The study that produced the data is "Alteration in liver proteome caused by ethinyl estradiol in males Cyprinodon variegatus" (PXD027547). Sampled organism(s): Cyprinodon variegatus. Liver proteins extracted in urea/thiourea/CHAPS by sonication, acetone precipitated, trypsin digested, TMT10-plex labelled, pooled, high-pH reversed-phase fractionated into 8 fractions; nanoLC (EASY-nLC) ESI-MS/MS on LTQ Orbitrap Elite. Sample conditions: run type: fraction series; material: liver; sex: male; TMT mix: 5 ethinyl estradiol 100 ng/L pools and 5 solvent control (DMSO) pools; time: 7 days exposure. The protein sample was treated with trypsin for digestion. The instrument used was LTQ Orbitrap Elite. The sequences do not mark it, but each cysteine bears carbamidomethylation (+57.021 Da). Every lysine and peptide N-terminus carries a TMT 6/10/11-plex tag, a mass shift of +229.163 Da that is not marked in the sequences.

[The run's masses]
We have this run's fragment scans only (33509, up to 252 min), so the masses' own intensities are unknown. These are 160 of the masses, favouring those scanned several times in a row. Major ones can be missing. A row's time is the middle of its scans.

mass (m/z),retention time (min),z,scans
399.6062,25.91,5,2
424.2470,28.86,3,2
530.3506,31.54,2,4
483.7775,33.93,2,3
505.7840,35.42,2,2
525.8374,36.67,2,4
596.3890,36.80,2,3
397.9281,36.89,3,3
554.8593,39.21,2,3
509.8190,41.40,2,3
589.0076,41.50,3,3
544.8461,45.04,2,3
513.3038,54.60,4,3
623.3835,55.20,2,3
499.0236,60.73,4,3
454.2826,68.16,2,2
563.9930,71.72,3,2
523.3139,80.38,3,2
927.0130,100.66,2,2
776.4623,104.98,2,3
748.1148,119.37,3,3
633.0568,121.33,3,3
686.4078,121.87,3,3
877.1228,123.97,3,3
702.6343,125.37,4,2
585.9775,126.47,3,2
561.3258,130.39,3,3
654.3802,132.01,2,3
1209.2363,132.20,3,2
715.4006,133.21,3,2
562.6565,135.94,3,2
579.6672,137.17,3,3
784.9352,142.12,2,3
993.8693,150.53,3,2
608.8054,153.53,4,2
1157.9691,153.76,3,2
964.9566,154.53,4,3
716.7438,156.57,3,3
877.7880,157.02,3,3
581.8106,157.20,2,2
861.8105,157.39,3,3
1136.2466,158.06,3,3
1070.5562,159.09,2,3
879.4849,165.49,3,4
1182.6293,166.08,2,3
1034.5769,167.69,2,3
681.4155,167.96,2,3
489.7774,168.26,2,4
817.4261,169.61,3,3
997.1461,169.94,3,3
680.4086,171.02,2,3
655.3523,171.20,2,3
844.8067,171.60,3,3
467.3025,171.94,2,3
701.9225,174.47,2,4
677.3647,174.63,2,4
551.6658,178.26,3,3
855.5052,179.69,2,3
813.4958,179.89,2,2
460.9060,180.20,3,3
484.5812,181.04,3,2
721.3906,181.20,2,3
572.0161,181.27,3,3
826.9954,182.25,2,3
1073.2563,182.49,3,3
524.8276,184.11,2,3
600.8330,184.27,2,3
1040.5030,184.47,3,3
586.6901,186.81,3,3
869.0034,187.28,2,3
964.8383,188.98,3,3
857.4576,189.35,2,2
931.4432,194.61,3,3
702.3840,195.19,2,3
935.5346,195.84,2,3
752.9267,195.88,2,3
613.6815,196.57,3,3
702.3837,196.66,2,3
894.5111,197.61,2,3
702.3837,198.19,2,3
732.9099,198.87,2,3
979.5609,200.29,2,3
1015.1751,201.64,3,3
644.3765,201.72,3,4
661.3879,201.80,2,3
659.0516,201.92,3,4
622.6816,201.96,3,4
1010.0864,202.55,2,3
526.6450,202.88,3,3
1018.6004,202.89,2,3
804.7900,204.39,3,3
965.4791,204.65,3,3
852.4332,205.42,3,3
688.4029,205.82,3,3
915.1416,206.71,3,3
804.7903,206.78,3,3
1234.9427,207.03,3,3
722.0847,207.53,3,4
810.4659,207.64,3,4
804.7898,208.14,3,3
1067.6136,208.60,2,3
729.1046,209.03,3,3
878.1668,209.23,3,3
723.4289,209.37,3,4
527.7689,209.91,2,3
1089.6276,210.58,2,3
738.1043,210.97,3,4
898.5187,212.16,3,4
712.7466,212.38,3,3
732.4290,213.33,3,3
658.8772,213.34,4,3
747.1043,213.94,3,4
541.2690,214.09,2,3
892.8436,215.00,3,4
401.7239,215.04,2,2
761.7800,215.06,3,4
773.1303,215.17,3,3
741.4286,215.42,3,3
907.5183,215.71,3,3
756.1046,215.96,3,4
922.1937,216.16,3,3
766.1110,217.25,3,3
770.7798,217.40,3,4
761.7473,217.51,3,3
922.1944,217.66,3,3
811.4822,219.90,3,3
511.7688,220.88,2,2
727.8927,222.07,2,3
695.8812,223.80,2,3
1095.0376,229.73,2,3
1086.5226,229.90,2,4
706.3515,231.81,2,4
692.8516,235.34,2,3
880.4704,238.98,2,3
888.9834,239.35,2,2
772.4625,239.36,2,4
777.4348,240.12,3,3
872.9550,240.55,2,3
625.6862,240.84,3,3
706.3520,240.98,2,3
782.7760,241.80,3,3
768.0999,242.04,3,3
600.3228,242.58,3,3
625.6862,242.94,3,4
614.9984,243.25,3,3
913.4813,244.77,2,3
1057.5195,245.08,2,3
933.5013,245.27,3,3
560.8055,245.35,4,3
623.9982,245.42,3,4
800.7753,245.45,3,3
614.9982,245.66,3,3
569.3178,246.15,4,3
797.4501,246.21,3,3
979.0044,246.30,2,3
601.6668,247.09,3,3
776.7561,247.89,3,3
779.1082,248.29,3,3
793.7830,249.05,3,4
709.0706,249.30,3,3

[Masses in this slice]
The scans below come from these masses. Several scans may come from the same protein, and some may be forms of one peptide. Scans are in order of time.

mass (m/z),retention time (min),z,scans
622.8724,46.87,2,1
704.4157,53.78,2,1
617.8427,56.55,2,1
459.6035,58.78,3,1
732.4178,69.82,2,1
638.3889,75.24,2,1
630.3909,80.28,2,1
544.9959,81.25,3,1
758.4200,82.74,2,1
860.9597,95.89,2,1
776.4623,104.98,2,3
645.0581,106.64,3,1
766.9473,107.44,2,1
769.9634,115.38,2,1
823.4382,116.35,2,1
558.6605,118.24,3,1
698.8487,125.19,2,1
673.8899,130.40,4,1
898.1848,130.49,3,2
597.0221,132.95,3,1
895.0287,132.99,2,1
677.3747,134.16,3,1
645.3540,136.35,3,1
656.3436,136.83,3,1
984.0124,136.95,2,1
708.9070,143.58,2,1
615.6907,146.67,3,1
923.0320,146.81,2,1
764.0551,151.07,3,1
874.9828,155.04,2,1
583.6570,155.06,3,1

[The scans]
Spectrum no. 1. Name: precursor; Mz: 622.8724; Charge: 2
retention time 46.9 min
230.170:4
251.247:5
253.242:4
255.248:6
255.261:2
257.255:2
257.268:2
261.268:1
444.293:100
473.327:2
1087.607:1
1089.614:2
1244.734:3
Interpreted peaks:
  473.327 y2 +PK
  1244.734 p
  230.170 cleaved tag
First choice: VQSGGNPK (0.60)
Source protein: LETM1 domain containing 1 (A0A3Q2CRN8), if the peptide is right

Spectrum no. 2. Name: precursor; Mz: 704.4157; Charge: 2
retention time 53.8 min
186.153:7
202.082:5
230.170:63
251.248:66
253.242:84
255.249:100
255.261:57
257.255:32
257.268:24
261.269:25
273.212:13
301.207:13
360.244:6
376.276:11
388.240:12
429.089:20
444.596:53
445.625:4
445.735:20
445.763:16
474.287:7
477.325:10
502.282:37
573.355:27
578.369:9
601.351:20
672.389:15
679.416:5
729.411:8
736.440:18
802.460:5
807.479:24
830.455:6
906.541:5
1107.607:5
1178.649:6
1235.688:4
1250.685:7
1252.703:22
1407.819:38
Interpreted peaks:
  376.276 y1 +K
  477.325 y2 +T
  578.369 y3 +T
  679.416 y4 +T
  736.440 y5 +G
  807.479 y6 +A
  906.541 y7 +V
  1107.607 y9 +SN
  301.207 b1 +A
  388.240 b2 +S
  502.282 b3 +N
  601.351 b4 +V
  672.389 b5 +A
  729.411 b6 +G
  830.455 b7 +T
  273.212 a1
  360.244 a2
  474.287 a3
  573.355 a4
  802.460 a7
  1407.819 p
  230.170 cleaved tag
First choice: ASNVAGTTTK (0.99)
Source protein: Intercellular adhesion molecule 3 (A0A3Q2CZP9)

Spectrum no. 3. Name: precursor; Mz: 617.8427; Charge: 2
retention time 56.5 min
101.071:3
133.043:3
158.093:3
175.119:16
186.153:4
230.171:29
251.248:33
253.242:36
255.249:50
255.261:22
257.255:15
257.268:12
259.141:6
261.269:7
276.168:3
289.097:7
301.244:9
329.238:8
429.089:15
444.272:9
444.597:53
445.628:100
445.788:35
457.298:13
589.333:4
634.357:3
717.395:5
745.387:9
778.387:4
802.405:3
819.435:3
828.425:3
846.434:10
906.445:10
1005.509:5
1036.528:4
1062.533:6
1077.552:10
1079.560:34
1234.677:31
Interpreted peaks:
  175.119 y1 +R
  276.168 y2 +T
  778.387 y6
  906.445 y7 +Q
  329.238 b1 +V
  457.298 b2 +Q
  745.387 b4 +CQ
  846.434 b5 +T
  158.093 y1-NH3
  259.141 y2-NH3
  828.425 b5-H2O
  301.244 a1
  589.333 a3
  717.395 a4
  1234.677 p
  101.071 imm Q
  133.043 imm C(cam)
  230.171 cleaved tag
First choice: VQCQTLTR (0.99)
Source protein: Calcium binding and coiled-coil domain 2 (A0A3Q2E2Y1)

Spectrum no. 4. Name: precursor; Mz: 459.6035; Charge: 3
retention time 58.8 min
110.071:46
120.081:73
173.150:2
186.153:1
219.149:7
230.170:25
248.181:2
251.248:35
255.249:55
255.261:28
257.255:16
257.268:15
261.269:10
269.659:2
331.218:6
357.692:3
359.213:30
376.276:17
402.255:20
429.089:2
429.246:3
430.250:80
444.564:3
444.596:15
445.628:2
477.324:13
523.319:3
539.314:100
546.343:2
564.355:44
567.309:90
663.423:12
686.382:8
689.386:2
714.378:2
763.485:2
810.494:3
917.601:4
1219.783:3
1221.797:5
Interpreted peaks:
  376.276 y1 +K
  477.324 y2 +T
  564.355 y3 +S
  663.423 y4 +V
  810.494 y5 +F
  359.213 b1 +E
  430.250 b2 +A
  567.309 b3 +H
  714.378 b4 +F
  357.692 b4^2
  546.343 y3-H2O
  331.218 a1
  402.255 a2
  539.314 a3
  686.382 a4
  110.071 imm H
  120.081 imm F
  230.170 cleaved tag
First choice: EAHFVSTK (0.99)
Source protein: Large ribosomal subunit protein eL21 (A0A3Q2CLZ0)

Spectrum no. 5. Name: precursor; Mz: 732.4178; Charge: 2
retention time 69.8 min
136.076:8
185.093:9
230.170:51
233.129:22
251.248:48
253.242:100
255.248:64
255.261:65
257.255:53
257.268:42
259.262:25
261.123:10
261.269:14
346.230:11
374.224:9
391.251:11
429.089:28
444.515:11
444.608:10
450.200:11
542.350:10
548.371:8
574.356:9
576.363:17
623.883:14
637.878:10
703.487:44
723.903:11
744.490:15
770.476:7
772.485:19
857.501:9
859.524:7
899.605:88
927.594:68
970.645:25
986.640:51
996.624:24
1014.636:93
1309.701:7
Interpreted peaks:
  450.200 y4
  374.224 b2 +GS
  927.594 b5 +KPV
  1014.636 b6 +S
  637.878 b8^2 +PY
  996.624 b6-H2O
  346.230 a2
  703.487 a3
  899.605 a5
  986.640 a6
  723.903 p-NH3^2
  542.350 internal SKP
  136.076 imm Y
  230.170 cleaved tag
First choice: GSKPVSPYGN (0.50)
Source protein: G protein-coupled receptor, class C, group 5, member C (A0A3Q2D682), if the peptide is right

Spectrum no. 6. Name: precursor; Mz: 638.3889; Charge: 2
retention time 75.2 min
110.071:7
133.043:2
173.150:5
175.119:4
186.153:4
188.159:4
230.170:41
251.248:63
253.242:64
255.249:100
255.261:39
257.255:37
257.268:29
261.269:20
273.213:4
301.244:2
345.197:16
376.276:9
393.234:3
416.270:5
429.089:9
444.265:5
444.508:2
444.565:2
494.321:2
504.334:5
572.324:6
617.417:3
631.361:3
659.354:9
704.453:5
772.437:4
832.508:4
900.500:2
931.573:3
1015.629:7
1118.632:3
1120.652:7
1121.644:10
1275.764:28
Interpreted peaks:
  376.276 y1 +K
  504.334 y2 +Q
  617.417 y3 +L
  704.453 y4 +S
  832.508 y5 +Q
  931.573 y6 +V
  345.197 b1 +D
  444.265 b2 +V
  572.324 b3 +Q
  659.354 b4 +S
  772.437 b5 +L
  900.500 b6 +Q
  416.270 a2
  631.361 a4
  1275.764 p
  230.170 cleaved tag
First choice: DVQSLQK (0.90)
Source protein: Zgc:101858 (A0A3Q2E055)

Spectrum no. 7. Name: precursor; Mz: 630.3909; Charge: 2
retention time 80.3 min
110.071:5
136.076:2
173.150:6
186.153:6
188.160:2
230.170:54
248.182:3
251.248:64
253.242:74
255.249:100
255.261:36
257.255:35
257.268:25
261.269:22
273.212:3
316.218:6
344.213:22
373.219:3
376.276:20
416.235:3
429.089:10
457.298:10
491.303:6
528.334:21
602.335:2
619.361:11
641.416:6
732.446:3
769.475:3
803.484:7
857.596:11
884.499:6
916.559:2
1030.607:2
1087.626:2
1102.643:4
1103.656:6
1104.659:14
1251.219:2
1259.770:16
Interpreted peaks:
  376.276 y1 +K
  491.303 y2 +D
  619.361 y3 +Q
  732.446 y4 +I
  803.484 y5 +A
  916.559 y6 +I
  344.213 b1 +N
  457.298 b2 +I
  528.334 b3 +A
  641.416 b4 +I
  769.475 b5 +Q
  884.499 b6 +D
  602.335 y3-NH3
  316.218 a1
  1259.770 p
  230.170 cleaved tag
First choice: NIAIQDK (0.99)
Source protein: Calcium binding and coiled-coil domain 2 (A0A3Q2E2Y1)

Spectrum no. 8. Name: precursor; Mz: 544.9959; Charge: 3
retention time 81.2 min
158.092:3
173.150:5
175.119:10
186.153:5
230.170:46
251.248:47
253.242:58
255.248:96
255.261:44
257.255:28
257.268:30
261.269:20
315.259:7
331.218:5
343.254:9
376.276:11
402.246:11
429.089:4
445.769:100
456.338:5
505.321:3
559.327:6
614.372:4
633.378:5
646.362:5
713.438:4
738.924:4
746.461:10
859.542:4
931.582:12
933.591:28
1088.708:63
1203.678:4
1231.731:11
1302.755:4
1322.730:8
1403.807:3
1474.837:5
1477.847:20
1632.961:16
Interpreted peaks:
  175.119 y1 +R
  402.246 y3 +QV
  1203.678 y8
  1302.755 y9 +V
  331.218 b1 +T
  559.327 b3 +VE
  646.362 b4 +S
  1231.731 b7 +IKD
  158.092 y1-NH3
  1632.961 p
  230.170 cleaved tag
First choice: TVESIKDQVR (0.90)
Source protein: Phenylalanine--tRNA ligase alpha subunit (A0A3Q2CLS3)

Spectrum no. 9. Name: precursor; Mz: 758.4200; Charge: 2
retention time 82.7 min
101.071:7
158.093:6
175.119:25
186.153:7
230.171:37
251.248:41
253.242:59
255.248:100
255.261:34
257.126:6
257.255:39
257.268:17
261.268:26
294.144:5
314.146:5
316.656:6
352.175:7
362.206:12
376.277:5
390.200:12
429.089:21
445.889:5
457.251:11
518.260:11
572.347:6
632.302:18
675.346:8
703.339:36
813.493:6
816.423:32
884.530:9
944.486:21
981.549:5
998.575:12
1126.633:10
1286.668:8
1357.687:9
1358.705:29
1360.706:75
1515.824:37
Interpreted peaks:
  175.119 y1 +R
  572.347 y5
  813.493 y7 +LQ
  884.530 y8 +A
  998.575 y9 +N
  1126.633 y10 +Q
  390.200 b1 +C
  518.260 b2 +Q
  632.302 b3 +N
  703.339 b4 +A
  816.423 b5 +L
  944.486 b6 +Q
  158.093 y1-NH3
  981.549 y9-NH3
  362.206 a1
  675.346 a4
  1515.824 p
  314.146 internal QNA
  101.071 imm Q
  230.171 cleaved tag
First choice: CQNALQQVVAR (0.99)
Source protein: glutamine--fructose-6-phosphate transaminase (isomerizing) (A0A3Q2FRW6)

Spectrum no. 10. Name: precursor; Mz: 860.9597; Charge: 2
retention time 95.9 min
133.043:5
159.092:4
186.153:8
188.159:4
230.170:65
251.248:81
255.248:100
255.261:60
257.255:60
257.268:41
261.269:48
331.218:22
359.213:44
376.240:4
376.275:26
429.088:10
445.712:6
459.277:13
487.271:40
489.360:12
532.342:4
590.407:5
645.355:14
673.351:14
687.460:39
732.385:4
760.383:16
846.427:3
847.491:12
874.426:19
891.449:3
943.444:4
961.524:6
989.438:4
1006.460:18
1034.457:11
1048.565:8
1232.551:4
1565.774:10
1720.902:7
Interpreted peaks:
  376.275 y1 +K
  489.360 y2 +L
  590.407 y3 +T
  687.460 y4 +P
  847.491 y5 +C
  1048.565 y7 +SN
  359.213 b1 +E
  487.271 b2 +Q
  673.351 b3 +W
  760.383 b4 +S
  874.426 b5 +N
  1034.457 b6 +C
  1232.551 b8 +PT
  331.218 a1
  459.277 a2
  645.355 a3
  732.385 a4
  846.427 a5
  1006.460 a6
  1720.902 p
  133.043 imm C(cam)
  159.092 imm W
  230.170 cleaved tag
First choice: EQWSNCPTLK (0.75)

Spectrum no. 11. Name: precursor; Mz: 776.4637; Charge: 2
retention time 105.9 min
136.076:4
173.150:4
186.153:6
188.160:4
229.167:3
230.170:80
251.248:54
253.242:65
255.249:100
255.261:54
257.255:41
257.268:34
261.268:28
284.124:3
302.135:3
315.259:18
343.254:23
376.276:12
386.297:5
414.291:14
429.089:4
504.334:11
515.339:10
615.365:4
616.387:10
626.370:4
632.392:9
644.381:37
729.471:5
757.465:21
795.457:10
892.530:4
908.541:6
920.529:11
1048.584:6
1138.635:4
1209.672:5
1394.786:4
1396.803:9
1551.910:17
Interpreted peaks:
  376.276 y1 +K
  504.334 y2 +Q
  632.392 y3 +Q
  795.457 y4 +Y
  908.541 y5 +L
  1138.635 y7 +TE
  1209.672 y8 +A
  343.254 b1 +L
  414.291 b2 +A
  515.339 b3 +T
  644.381 b4 +E
  757.465 b5 +L
  920.529 b6 +Y
  1048.584 b7 +Q
  615.365 y3-NH3
  626.370 b4-H2O
  315.259 a1
  386.297 a2
  616.387 a4
  729.471 a5
  892.530 a6
  1551.910 p
  284.124 internal ATE-H2O
  302.135 internal ATE
  136.076 imm Y
  230.170 cleaved tag
First choice: LATELYQQK (0.99)
Source protein: glutamine--fructose-6-phosphate transaminase (isomerizing) (A0A3Q2FRW6)

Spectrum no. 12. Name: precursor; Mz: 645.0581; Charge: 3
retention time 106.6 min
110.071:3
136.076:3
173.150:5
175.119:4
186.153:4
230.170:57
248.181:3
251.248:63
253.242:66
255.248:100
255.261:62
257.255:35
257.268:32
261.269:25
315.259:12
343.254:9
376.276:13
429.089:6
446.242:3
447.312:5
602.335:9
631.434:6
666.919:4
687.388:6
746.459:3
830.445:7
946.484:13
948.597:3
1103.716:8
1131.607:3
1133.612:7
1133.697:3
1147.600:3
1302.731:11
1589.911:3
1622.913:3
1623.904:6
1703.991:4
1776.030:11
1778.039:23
Interpreted peaks:
  376.276 y1 +K
  447.312 y2 +A
  631.434 y4 +AL
  746.459 y5 +D
  1103.716 y6 +K
  343.254 b1 +L
  602.335 b4 +GSD
  830.445 b6 +LD
  1302.731 b8 +KD
  687.388 b9^2 +A
  315.259 a1
  230.170 cleaved tag
First choice: LGSDLDKDALAK (0.90)
Source protein: AFG3-like AAA ATPase 2 (A0A3Q2E1T7)

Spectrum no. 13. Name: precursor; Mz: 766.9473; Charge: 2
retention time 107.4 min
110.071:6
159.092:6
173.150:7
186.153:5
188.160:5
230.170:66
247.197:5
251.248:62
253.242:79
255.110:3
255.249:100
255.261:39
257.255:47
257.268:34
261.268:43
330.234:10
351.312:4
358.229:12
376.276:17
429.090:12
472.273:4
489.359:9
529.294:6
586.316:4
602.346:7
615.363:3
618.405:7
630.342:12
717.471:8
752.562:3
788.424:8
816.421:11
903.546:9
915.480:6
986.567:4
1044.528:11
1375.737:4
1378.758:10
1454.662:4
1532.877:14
Interpreted peaks:
  376.276 y1 +K
  489.359 y2 +L
  618.405 y3 +E
  717.471 y4 +V
  903.546 y5 +W
  358.229 b1 +Q
  472.273 b2 +N
  529.294 b3 +G
  630.342 b4 +T
  816.421 b5 +W
  915.480 b6 +V
  1044.528 b7 +E
  330.234 a1
  602.346 a4
  788.424 a5
  1532.877 p
  159.092 imm W
  230.170 cleaved tag
First choice: QNGTWVELK (0.99)
Source protein: Large ribosomal subunit protein eL21 (A0A3Q2CLZ0)

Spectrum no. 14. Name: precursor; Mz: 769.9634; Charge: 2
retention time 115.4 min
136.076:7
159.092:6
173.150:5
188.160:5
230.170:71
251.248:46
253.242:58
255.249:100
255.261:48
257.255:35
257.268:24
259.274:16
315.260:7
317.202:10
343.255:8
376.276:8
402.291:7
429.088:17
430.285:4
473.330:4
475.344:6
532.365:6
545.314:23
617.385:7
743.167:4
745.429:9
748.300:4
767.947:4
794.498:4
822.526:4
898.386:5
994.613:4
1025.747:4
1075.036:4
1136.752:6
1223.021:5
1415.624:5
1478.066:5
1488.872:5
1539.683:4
Interpreted peaks:
  376.276 y1 +K
  475.344 y2 +V
  532.365 y3 +G
  794.498 y5 +YV
  994.613 y7 +VT
  317.202 b1 +S
  430.285 b2 +I
  545.314 b3 +D
  745.429 b5 +VT
  402.291 a2
  136.076 imm Y
  230.170 cleaved tag
First choice: SIDVTYVGVK (0.90)
Source protein: Transmembrane protein 106B (TMEM106B, A0A3Q2FGU9)

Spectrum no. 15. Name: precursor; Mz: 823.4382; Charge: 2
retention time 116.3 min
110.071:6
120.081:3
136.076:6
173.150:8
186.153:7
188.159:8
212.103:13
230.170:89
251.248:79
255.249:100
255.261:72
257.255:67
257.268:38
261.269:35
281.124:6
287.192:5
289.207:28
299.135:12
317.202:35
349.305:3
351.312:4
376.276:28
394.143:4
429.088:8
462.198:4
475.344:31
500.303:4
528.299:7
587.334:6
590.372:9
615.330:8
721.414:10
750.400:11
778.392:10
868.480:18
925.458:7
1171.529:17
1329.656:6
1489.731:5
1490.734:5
Interpreted peaks:
  376.276 y1 +K
  475.344 y2 +V
  590.372 y3 +D
  721.414 y4 +M
  868.480 y5 +F
  317.202 b1 +S
  528.299 b3 +PN
  615.330 b4 +S
  778.392 b5 +Y
  925.458 b6 +F
  1171.529 b8 +MD
  289.207 a1
  500.303 a3
  587.334 a4
  750.400 a5
  281.124 internal PNS-H2O
  299.135 internal PNS
  394.143 internal FMD
  462.198 internal PNSY
  120.081 imm F
  136.076 imm Y
  230.170 cleaved tag
First choice: SPNSYFMDVK (0.99)
Source protein: 40S ribosomal protein S27 (A0A3Q2DJA4)

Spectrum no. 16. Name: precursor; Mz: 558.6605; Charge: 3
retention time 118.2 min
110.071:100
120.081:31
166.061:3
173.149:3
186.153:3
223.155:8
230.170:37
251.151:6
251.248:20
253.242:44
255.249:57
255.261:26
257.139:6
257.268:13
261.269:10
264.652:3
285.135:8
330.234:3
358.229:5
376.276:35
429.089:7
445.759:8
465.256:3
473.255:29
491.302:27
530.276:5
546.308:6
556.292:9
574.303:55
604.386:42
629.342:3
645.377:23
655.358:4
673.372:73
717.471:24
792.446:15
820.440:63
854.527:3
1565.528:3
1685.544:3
Interpreted peaks:
  376.276 y1 +K
  491.302 y2 +D
  604.386 y3 +I
  717.471 y4 +L
  854.527 y5 +H
  358.229 b1 +Q
  473.255 b2 +D
  574.303 b3 +T
  673.372 b4 +V
  820.440 b5 +F
  556.292 b3-H2O
  655.358 b4-H2O
  330.234 a1
  546.308 a3
  645.377 a4
  792.446 a5
  223.155 internal HL-CO
  251.151 internal HL
  257.139 internal FH-CO
  285.135 internal FH
  110.071 imm H
  120.081 imm F
  230.170 cleaved tag
First choice: QDTVFHLIDK (0.99)
Source protein: Carotenoid-cleaving dioxygenase, mitochondrial (A0A3Q2DIA0)

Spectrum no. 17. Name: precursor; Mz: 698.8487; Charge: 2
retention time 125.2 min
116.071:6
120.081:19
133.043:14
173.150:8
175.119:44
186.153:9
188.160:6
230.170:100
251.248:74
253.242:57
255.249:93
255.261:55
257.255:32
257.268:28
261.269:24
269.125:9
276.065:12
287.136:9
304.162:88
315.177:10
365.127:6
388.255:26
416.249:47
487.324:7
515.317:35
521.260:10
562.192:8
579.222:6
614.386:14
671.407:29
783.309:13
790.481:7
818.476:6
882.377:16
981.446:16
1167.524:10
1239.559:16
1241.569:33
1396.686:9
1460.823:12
Interpreted peaks:
  175.119 y1 +R
  304.162 y2 +E
  579.222 y4 +CD
  783.309 y6 +GF
  882.377 y7 +V
  981.446 y8 +V
  416.249 b1 +W
  515.317 b2 +V
  614.386 b3 +V
  671.407 b4 +G
  818.476 b5 +F
  287.136 y2-NH3
  562.192 y4-NH3
  388.255 a1
  487.324 a2
  790.481 a5
  1396.686 p
  365.127 internal GFC
  120.081 imm F
  133.043 imm C(cam)
  230.170 cleaved tag
First choice: WVVGFCDER (0.99)
Source protein: 6-phosphogluconolactonase (A0A3Q2C665)

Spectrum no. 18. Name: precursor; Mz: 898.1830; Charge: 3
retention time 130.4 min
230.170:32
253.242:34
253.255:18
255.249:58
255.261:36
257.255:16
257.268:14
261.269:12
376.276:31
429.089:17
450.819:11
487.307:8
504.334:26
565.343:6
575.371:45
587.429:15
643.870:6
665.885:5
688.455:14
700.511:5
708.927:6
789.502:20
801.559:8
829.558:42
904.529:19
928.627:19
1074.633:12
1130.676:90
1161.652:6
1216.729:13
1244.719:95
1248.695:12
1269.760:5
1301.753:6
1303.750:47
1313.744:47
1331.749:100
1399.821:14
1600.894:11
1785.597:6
Interpreted peaks:
  376.276 y1 +K
  504.334 y2 +Q
  575.371 y3 +A
  688.455 y4 +L
  789.502 y5 +T
  904.529 y6 +D
  1074.633 y8 +GL
  1248.695 y10 +SS
  587.429 b1 +K
  700.511 b2 +L
  829.558 b3 +E
  928.627 b4 +V
  1130.676 b6 +SD
  1244.719 b7 +N
  1331.749 b8 +S
  487.307 y2-NH3
  1313.744 b8-H2O
  1600.894 b11-H2O
  801.559 a3
  1216.729 a7
  230.170 cleaved tag
First choice: KLEVSDNSISSGLDTLAQK (0.99)
Source protein: Acidic leucine-rich nuclear phosphoprotein 32 family member (A0A3Q2DNI0)

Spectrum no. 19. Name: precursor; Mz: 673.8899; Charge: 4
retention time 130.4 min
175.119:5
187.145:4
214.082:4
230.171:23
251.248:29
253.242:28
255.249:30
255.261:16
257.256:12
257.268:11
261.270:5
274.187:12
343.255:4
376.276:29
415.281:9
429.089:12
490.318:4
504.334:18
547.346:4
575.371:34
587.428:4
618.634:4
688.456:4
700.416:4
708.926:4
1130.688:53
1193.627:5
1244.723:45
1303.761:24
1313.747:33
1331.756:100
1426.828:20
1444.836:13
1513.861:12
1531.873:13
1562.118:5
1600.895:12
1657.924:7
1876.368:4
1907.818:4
The same neutral mass as scan 18, at another charge and at about the same time. The peaks in common include scan 18's b1, b6, b7, b8, y1, y2, y3 and y4.
Interpreted peaks:
  376.276 y1 +K
  504.334 y2 +Q
  575.371 y3 +A
  688.456 y4 +L
  587.428 b1 +K
  415.281 b3^2 +LE
  1130.688 b6 +VSD
  1244.723 b7 +N
  1331.756 b8 +S
  1444.836 b9 +I
  1531.873 b10 +S
  1313.747 b8-H2O
  1426.828 b9-H2O
  1513.861 b10-H2O
  1600.895 b11-H2O
  1657.924 b12-H2O
  1303.761 a8
  230.171 cleaved tag
First choice: KLEVSDNSISSGLDTLAQK (0.99)
Source protein: Acidic leucine-rich nuclear phosphoprotein 32 family member (A0A3Q2DNI0)

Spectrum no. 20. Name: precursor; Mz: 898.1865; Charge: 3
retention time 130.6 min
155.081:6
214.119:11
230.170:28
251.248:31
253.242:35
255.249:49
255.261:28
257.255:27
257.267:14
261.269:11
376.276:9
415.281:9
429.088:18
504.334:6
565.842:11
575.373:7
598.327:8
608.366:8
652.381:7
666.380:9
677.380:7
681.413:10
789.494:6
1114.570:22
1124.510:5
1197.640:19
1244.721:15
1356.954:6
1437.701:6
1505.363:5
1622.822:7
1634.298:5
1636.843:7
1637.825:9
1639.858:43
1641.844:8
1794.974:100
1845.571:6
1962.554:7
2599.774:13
The same neutral mass as scan 19, in a different charge state and at about the same time. Recurring here: that scan's b3^2, b7, y1, y2 and y3.
Interpreted peaks:
  376.276 y1 +K
  504.334 y2 +Q
  575.373 y3 +A
  789.494 y5 +TL
  415.281 b3^2 +KLE
  565.842 b6^2 +VSD
  1244.721 b7 +N
  666.380 b8^2 +S
  230.170 cleaved tag
First choice: KLEVSDNSISSGLDTLAQK (0.90)
Source protein: Acidic leucine-rich nuclear phosphoprotein 32 family member (A0A3Q2DNI0)

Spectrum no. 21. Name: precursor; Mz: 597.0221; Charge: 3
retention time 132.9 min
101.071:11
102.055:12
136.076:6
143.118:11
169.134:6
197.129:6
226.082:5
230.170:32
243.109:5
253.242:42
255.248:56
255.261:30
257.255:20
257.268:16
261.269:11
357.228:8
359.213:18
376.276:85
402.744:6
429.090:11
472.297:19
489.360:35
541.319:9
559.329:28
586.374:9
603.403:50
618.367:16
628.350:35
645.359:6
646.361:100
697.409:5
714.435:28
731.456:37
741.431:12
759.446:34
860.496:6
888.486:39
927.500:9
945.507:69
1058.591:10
Interpreted peaks:
  376.276 y1 +K
  489.360 y2 +L
  603.403 y3 +N
  731.456 y4 +Q
  359.213 b1 +E
  472.297 b2 +L
  559.329 b3 +S
  646.361 b4 +S
  759.446 b5 +I
  888.486 b6 +E
  945.507 b7 +G
  1058.591 b8 +L
  586.374 y3-NH3
  714.435 y4-NH3
  541.319 b3-H2O
  628.350 b4-H2O
  741.431 b5-H2O
  927.500 b7-H2O
  618.367 a4
  860.496 a6
  243.109 internal QN
  101.071 imm Q
  102.055 imm E
  230.170 cleaved tag
First choice: ELSSIEGLQNLK (0.99)
Source protein: Acidic leucine-rich nuclear phosphoprotein 32 family member (A0A3Q2DNI0)

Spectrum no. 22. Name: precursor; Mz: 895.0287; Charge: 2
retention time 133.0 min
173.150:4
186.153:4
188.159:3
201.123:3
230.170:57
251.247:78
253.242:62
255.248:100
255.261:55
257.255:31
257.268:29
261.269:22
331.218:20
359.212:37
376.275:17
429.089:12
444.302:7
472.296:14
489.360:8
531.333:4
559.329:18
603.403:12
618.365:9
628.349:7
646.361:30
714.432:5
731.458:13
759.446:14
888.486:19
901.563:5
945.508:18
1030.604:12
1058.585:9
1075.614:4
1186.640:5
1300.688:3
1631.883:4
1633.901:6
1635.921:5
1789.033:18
The same neutral mass as scan 21, at another charge and at about the same time. The peaks in common include scan 21's b5, b6, b7, b8, y1, y2, y3 and y4.
Interpreted peaks:
  376.275 y1 +K
  489.360 y2 +L
  603.403 y3 +N
  731.458 y4 +Q
  901.563 y6 +GL
  1030.604 y7 +E
  359.212 b1 +E
  472.296 b2 +L
  559.329 b3 +S
  646.361 b4 +S
  759.446 b5 +I
  888.486 b6 +E
  945.508 b7 +G
  1058.585 b8 +L
  1186.640 b9 +Q
  1300.688 b10 +N
  714.432 y4-NH3
  628.349 b4-H2O
  331.218 a1
  444.302 a2
  531.333 a3
  618.365 a4
  230.170 cleaved tag
First choice: ELSSIEGLQNLK (0.99)
Source protein: Acidic leucine-rich nuclear phosphoprotein 32 family member (A0A3Q2DNI0)

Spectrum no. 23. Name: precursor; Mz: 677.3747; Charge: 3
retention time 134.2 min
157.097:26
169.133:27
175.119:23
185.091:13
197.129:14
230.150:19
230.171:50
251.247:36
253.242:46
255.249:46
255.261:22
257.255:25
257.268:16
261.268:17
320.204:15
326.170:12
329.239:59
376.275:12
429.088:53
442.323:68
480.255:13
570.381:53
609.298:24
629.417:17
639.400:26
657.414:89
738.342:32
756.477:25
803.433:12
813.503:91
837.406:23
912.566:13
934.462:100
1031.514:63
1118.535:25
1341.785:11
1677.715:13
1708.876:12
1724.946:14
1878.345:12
Interpreted peaks:
  175.119 y1 +R
  480.255 y4 +AFS
  609.298 y5 +E
  738.342 y6 +E
  837.406 y7 +V
  934.462 y8 +P
  1031.514 y9 +P
  1118.535 y10 +S
  329.239 b1 +V
  442.323 b2 +I
  570.381 b3 +Q
  657.414 b4 +S
  756.477 b5 +V
  813.503 b6 +G
  912.566 b7 +V
  639.400 b4-H2O
  629.417 a4
  157.097 internal VG
  169.133 internal PV-CO
  185.091 internal SP
  197.129 internal PV
  326.170 internal PVE
  230.171 cleaved tag
First choice: VIQSVGVSPPVEEAFSR (0.99)
Source protein: Acyl-CoA dehydrogenase family member 11-like (A0A3Q2CU91)

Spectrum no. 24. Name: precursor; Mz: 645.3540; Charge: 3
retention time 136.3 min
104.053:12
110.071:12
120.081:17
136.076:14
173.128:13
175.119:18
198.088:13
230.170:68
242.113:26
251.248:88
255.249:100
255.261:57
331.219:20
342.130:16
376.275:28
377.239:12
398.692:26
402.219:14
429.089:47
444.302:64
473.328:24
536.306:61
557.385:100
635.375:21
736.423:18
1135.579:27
Interpreted peaks:
  376.275 y1 +K
  536.306 y2 +C
  635.375 y3 +V
  736.423 y4 +T
  331.219 b1 +T
  444.302 b2 +I
  557.385 b3 +L
  230.170 cleaved tag
First choice: TILPWDNETVCK (0.98)
Source protein: 3-methyl-2-oxobutanoate dehydrogenase (2-methylpropanoyl-transferring) (A0A3Q2CKP8)

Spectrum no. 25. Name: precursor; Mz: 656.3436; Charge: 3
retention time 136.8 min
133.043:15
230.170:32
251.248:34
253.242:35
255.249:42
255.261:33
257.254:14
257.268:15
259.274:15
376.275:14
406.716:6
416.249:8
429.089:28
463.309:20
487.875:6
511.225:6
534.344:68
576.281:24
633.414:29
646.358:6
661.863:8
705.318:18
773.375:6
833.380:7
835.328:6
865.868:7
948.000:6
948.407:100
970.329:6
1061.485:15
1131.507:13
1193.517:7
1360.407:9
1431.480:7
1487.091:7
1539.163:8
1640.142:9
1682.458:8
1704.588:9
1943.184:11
Interpreted peaks:
  376.275 y1 +K
  463.309 y2 +S
  534.344 y3 +A
  633.414 y4 +V
  416.249 b1 +W
  576.281 b2 +C
  705.318 b3 +E
  833.380 b4 +Q
  948.407 b5 +D
  1061.485 b6 +L
  133.043 imm C(cam)
  230.170 cleaved tag
First choice: WCEQDLCLVASK (0.99)
Source protein: Acyl-CoA dehydrogenase family member 11-like (A0A3Q2CU91)

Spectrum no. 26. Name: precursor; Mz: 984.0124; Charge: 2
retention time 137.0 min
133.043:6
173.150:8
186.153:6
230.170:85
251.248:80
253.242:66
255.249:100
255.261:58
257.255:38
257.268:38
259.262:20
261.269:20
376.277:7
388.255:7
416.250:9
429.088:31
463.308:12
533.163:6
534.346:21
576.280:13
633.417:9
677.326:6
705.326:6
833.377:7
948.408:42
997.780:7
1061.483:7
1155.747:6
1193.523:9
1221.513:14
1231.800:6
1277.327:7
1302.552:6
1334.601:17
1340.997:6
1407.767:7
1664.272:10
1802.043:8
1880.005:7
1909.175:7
Same neutral mass as scan 25, at another charge and at about the same time. Recurring here: scan 25's b3, b4, b5, b6, y1, y2, y3 and y4.
Interpreted peaks:
  376.277 y1 +K
  463.308 y2 +S
  534.346 y3 +A
  633.417 y4 +V
  416.250 b1 +W
  576.280 b2 +C
  705.326 b3 +E
  833.377 b4 +Q
  948.408 b5 +D
  1061.483 b6 +L
  1221.513 b7 +C
  1334.601 b8 +L
  388.255 a1
  677.326 a3
  1193.523 a7
  533.163 internal CEQD
  133.043 imm C(cam)
  230.170 cleaved tag
First choice: WCEQDLCLVASK (0.99)
Source protein: Acyl-CoA dehydrogenase family member 11-like (A0A3Q2CU91)

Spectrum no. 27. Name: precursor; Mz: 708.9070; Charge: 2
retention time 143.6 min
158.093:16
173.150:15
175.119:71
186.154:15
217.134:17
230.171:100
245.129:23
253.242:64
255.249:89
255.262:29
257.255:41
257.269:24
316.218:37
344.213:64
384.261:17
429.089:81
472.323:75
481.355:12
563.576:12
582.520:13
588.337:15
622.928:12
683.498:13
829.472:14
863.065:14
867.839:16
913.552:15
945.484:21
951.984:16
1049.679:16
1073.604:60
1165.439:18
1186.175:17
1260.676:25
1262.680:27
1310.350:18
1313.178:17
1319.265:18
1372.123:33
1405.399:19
Interpreted peaks:
  175.119 y1 +R
  472.323 y4 +ALL
  829.472 y7 +LED
  1073.604 y9 +PF
  344.213 b1 +N
  588.337 b3 +PF
  945.484 b6 +LED
  158.093 y1-NH3
  384.261 y3-NH3
  316.218 a1
  230.171 cleaved tag
First choice: NPFLEDALLR (0.90)
Source protein: Acyl-CoA dehydrogenase family member 11-like (A0A3Q2CU91)

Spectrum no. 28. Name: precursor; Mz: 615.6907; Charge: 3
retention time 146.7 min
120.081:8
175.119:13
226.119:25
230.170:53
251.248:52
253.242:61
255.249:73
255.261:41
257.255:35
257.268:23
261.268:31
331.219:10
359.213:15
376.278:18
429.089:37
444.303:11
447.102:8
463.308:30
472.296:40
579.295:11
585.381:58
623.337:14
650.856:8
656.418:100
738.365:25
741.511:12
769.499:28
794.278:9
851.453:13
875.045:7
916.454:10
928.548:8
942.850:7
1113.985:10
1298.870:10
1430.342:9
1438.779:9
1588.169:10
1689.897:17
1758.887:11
Interpreted peaks:
  376.278 y1 +K
  463.308 y2 +S
  623.337 y3 +C
  738.365 y4 +D
  851.453 y5 +L
  359.213 b1 +E
  472.296 b2 +L
  585.381 b3 +L
  656.418 b4 +A
  769.499 b5 +L
  331.219 a1
  444.303 a2
  741.511 a5
  230.170 cleaved tag
First choice: ELLALPQLDCSK (0.99)
Source protein: 6-phosphogluconolactonase (A0A3Q2C665)

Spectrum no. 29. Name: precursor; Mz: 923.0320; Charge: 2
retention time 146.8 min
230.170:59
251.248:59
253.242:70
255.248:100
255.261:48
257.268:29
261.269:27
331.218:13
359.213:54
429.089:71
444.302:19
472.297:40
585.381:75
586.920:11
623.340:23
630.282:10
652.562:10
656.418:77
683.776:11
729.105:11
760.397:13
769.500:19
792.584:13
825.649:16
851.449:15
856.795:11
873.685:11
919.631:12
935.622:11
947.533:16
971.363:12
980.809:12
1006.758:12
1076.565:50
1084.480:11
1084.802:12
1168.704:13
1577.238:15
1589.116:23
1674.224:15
The same neutral mass as scan 28, at another charge and at about the same time. Shared peaks include scan 28's b1, b2, b3, b4, b5, y3 and y5.
Interpreted peaks:
  623.340 y3 +CSK
  851.449 y5 +LD
  1076.565 y7 +PQ
  359.213 b1 +E
  472.297 b2 +L
  585.381 b3 +L
  656.418 b4 +A
  769.500 b5 +L
  331.218 a1
  444.302 a2
  230.170 cleaved tag
First choice: ELLALPQLDCSK (0.99)
Source protein: 6-phosphogluconolactonase (A0A3Q2C665)

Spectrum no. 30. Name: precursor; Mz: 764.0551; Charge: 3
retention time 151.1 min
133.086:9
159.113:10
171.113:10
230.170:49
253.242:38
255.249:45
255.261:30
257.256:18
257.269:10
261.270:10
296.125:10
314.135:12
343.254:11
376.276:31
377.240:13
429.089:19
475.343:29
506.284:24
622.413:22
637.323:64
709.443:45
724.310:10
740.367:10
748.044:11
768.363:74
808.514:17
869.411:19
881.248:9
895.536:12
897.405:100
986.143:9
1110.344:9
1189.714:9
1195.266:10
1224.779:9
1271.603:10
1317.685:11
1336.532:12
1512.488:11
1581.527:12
Interpreted peaks:
  376.276 y1 +K
  475.343 y2 +V
  622.413 y3 +F
  709.443 y4 +S
  808.514 y5 +V
  377.240 b1 +F
  506.284 b2 +E
  637.323 b3 +M
  768.363 b4 +M
  897.405 b5 +E
  740.367 a4
  869.411 a5
  296.125 internal PTD-H2O
  314.135 internal PTD
  230.170 cleaved tag
First choice: FEMMEPTDNASVSFVK (0.99)
Source protein: Carotenoid-cleaving dioxygenase, mitochondrial (A0A3Q2DIA0)

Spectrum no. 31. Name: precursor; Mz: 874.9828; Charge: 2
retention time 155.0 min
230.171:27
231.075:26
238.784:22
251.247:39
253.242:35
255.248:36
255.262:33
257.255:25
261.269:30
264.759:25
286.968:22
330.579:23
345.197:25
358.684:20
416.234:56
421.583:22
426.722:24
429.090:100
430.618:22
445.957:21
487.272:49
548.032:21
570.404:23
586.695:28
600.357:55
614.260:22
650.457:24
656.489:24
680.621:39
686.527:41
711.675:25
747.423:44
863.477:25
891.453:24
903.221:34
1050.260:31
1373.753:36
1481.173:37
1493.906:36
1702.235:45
Interpreted peaks:
  345.197 b1 +D
  416.234 b2 +A
  487.272 b3 +A
  600.357 b4 +I
  747.423 b5 +F
  230.171 cleaved tag
First choice: DAAIFPIQVEFNR (0.90)
Source protein: Hypoxia up-regulated protein 1 (A0A3Q2FCG5)

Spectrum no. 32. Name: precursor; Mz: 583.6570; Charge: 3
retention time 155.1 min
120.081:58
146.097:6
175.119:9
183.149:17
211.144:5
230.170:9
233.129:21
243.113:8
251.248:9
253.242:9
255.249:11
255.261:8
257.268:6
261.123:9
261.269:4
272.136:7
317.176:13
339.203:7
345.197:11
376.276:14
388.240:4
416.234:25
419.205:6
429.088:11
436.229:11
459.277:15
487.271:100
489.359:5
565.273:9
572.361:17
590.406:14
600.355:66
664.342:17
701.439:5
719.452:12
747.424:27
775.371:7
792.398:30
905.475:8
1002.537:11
The same neutral mass as scan 31, at another charge and at about the same time. Shared peaks include that scan's b1, b2, b3, b4 and b5.
Interpreted peaks:
  175.119 y1 +R
  436.229 y3 +FN
  565.273 y4 +E
  664.342 y5 +V
  792.398 y6 +Q
  1002.537 y8 +PI
  345.197 b1 +D
  416.234 b2 +A
  487.271 b3 +A
  600.355 b4 +I
  747.424 b5 +F
  272.136 y2-NH3
  419.205 y3-NH3
  775.371 y6-NH3
  388.240 a2
  459.277 a3
  572.361 a4
  183.149 internal PI-CO
  211.144 internal PI
  339.203 internal PIQ
  120.081 imm F
  230.170 cleaved tag
First choice: DAAIFPIQVEFNR (0.99)
Source protein: Hypoxia up-regulated protein 1 (A0A3Q2FCG5)

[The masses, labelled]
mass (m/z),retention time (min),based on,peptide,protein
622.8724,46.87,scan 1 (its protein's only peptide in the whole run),VQSGGNPK (uncertain),"LETM1 domain containing 1 (A0A3Q2CRN8), if the peptide is right (rests on one peptide)"
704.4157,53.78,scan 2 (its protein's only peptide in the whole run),ASNVAGTTTK,Intercellular adhesion molecule 3 (A0A3Q2CZP9) (rests on one peptide)
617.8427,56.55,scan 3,VQCQTLTR,Calcium binding and coiled-coil domain 2 (A0A3Q2E2Y1)
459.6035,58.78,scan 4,EAHFVSTK,Large ribosomal subunit protein eL21 (A0A3Q2CLZ0)
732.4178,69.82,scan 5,GSKPVSPYGN (uncertain),"G protein-coupled receptor, class C, group 5, member C (A0A3Q2D682), if the peptide is right"
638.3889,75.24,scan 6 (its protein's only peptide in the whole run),DVQSLQK,Zgc:101858 (A0A3Q2E055) (rests on one peptide)
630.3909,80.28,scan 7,NIAIQDK,Calcium binding and coiled-coil domain 2 (A0A3Q2E2Y1)
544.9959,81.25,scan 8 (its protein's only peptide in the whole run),TVESIKDQVR,Phenylalanine--tRNA ligase alpha subunit (A0A3Q2CLS3) (rests on one peptide)
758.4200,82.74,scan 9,CQNALQQVVAR,glutamine--fructose-6-phosphate transaminase (isomerizing) (A0A3Q2FRW6)
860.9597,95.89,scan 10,EQWSNCPTLK (uncertain),-
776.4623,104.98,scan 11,LATELYQQK,glutamine--fructose-6-phosphate transaminase (isomerizing) (A0A3Q2FRW6)
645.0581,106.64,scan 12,LGSDLDKDALAK,AFG3-like AAA ATPase 2 (A0A3Q2E1T7)
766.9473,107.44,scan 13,QNGTWVELK,Large ribosomal subunit protein eL21 (A0A3Q2CLZ0)
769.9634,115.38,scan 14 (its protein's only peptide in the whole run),SIDVTYVGVK,TMEM106B (rests on one peptide)
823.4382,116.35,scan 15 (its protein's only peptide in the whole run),SPNSYFMDVK,40S ribosomal protein S27 (A0A3Q2DJA4) (rests on one peptide)
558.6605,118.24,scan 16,QDTVFHLIDK,"Carotenoid-cleaving dioxygenase, mitochondrial (A0A3Q2DIA0)"
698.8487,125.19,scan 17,WVVGFCDER,6-phosphogluconolactonase (A0A3Q2C665)
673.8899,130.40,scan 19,KLEVSDNSISSGLDTLAQK,Acidic leucine-rich nuclear phosphoprotein 32 family member (A0A3Q2DNI0)
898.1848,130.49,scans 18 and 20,KLEVSDNSISSGLDTLAQK,Acidic leucine-rich nuclear phosphoprotein 32 family member (A0A3Q2DNI0)
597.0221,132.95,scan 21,ELSSIEGLQNLK,Acidic leucine-rich nuclear phosphoprotein 32 family member (A0A3Q2DNI0)
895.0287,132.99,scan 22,ELSSIEGLQNLK,Acidic leucine-rich nuclear phosphoprotein 32 family member (A0A3Q2DNI0)
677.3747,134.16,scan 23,VIQSVGVSPPVEEAFSR,Acyl-CoA dehydrogenase family member 11-like (A0A3Q2CU91)
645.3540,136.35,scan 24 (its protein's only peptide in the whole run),TILPWDNETVCK,3-methyl-2-oxobutanoate dehydrogenase (2-methylpropanoyl-transferring) (A0A3Q2CKP8) (rests on one peptide)
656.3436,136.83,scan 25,WCEQDLCLVASK,Acyl-CoA dehydrogenase family member 11-like (A0A3Q2CU91)
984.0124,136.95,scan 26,WCEQDLCLVASK,Acyl-CoA dehydrogenase family member 11-like (A0A3Q2CU91)
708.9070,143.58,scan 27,NPFLEDALLR,Acyl-CoA dehydrogenase family member 11-like (A0A3Q2CU91)
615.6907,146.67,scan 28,ELLALPQLDCSK,6-phosphogluconolactonase (A0A3Q2C665)
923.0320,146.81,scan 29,ELLALPQLDCSK,6-phosphogluconolactonase (A0A3Q2C665)
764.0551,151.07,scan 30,FEMMEPTDNASVSFVK,"Carotenoid-cleaving dioxygenase, mitochondrial (A0A3Q2DIA0)"
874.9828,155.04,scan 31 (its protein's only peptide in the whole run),DAAIFPIQVEFNR,Hypoxia up-regulated protein 1 (A0A3Q2FCG5) (rests on one peptide)
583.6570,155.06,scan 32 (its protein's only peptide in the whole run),DAAIFPIQVEFNR,Hypoxia up-regulated protein 1 (A0A3Q2FCG5) (rests on one peptide)

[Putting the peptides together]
- Scans 3 and 7: 2 peptides of Calcium binding and coiled-coil domain 2 (A0A3Q2E2Y1). These scans cover residues 371-378 and 447-453 of its 592 residues.
- Scans 4 and 13: 2 peptides of Large ribosomal subunit protein eL21 (A0A3Q2CLZ0). These scans cover residues 110-118 and 126-133 of its 149 residues.
- Scans 9 and 11: 2 peptides of glutamine--fructose-6-phosphate transaminase (isomerizing) (A0A3Q2FRW6). These scans cover residues 531-539 and 603-613 of its 682 residues.
- Scans 16 and 30: 2 peptides of Carotenoid-cleaving dioxygenase, mitochondrial (A0A3Q2DIA0). These scans cover residues 140-155 and 300-309 of its 551 residues.
- Scans 17, 28 and 29: 2 peptides of 6-phosphogluconolactonase (A0A3Q2C665). These scans cover residues 53-73 of its 253 residues.
- Scans 18, 19, 20, 21 and 22: 2 peptides of Acidic leucine-rich nuclear phosphoprotein 32 family member (A0A3Q2DNI0). These scans cover residues 68-86 and 102-113 of its 275 residues.
- Scans 23, 25, 26 and 27: 3 peptides of Acyl-CoA dehydrogenase family member 11-like (A0A3Q2CU91). These scans cover residues 75-84, 204-220 and 604-615 of its 635 residues.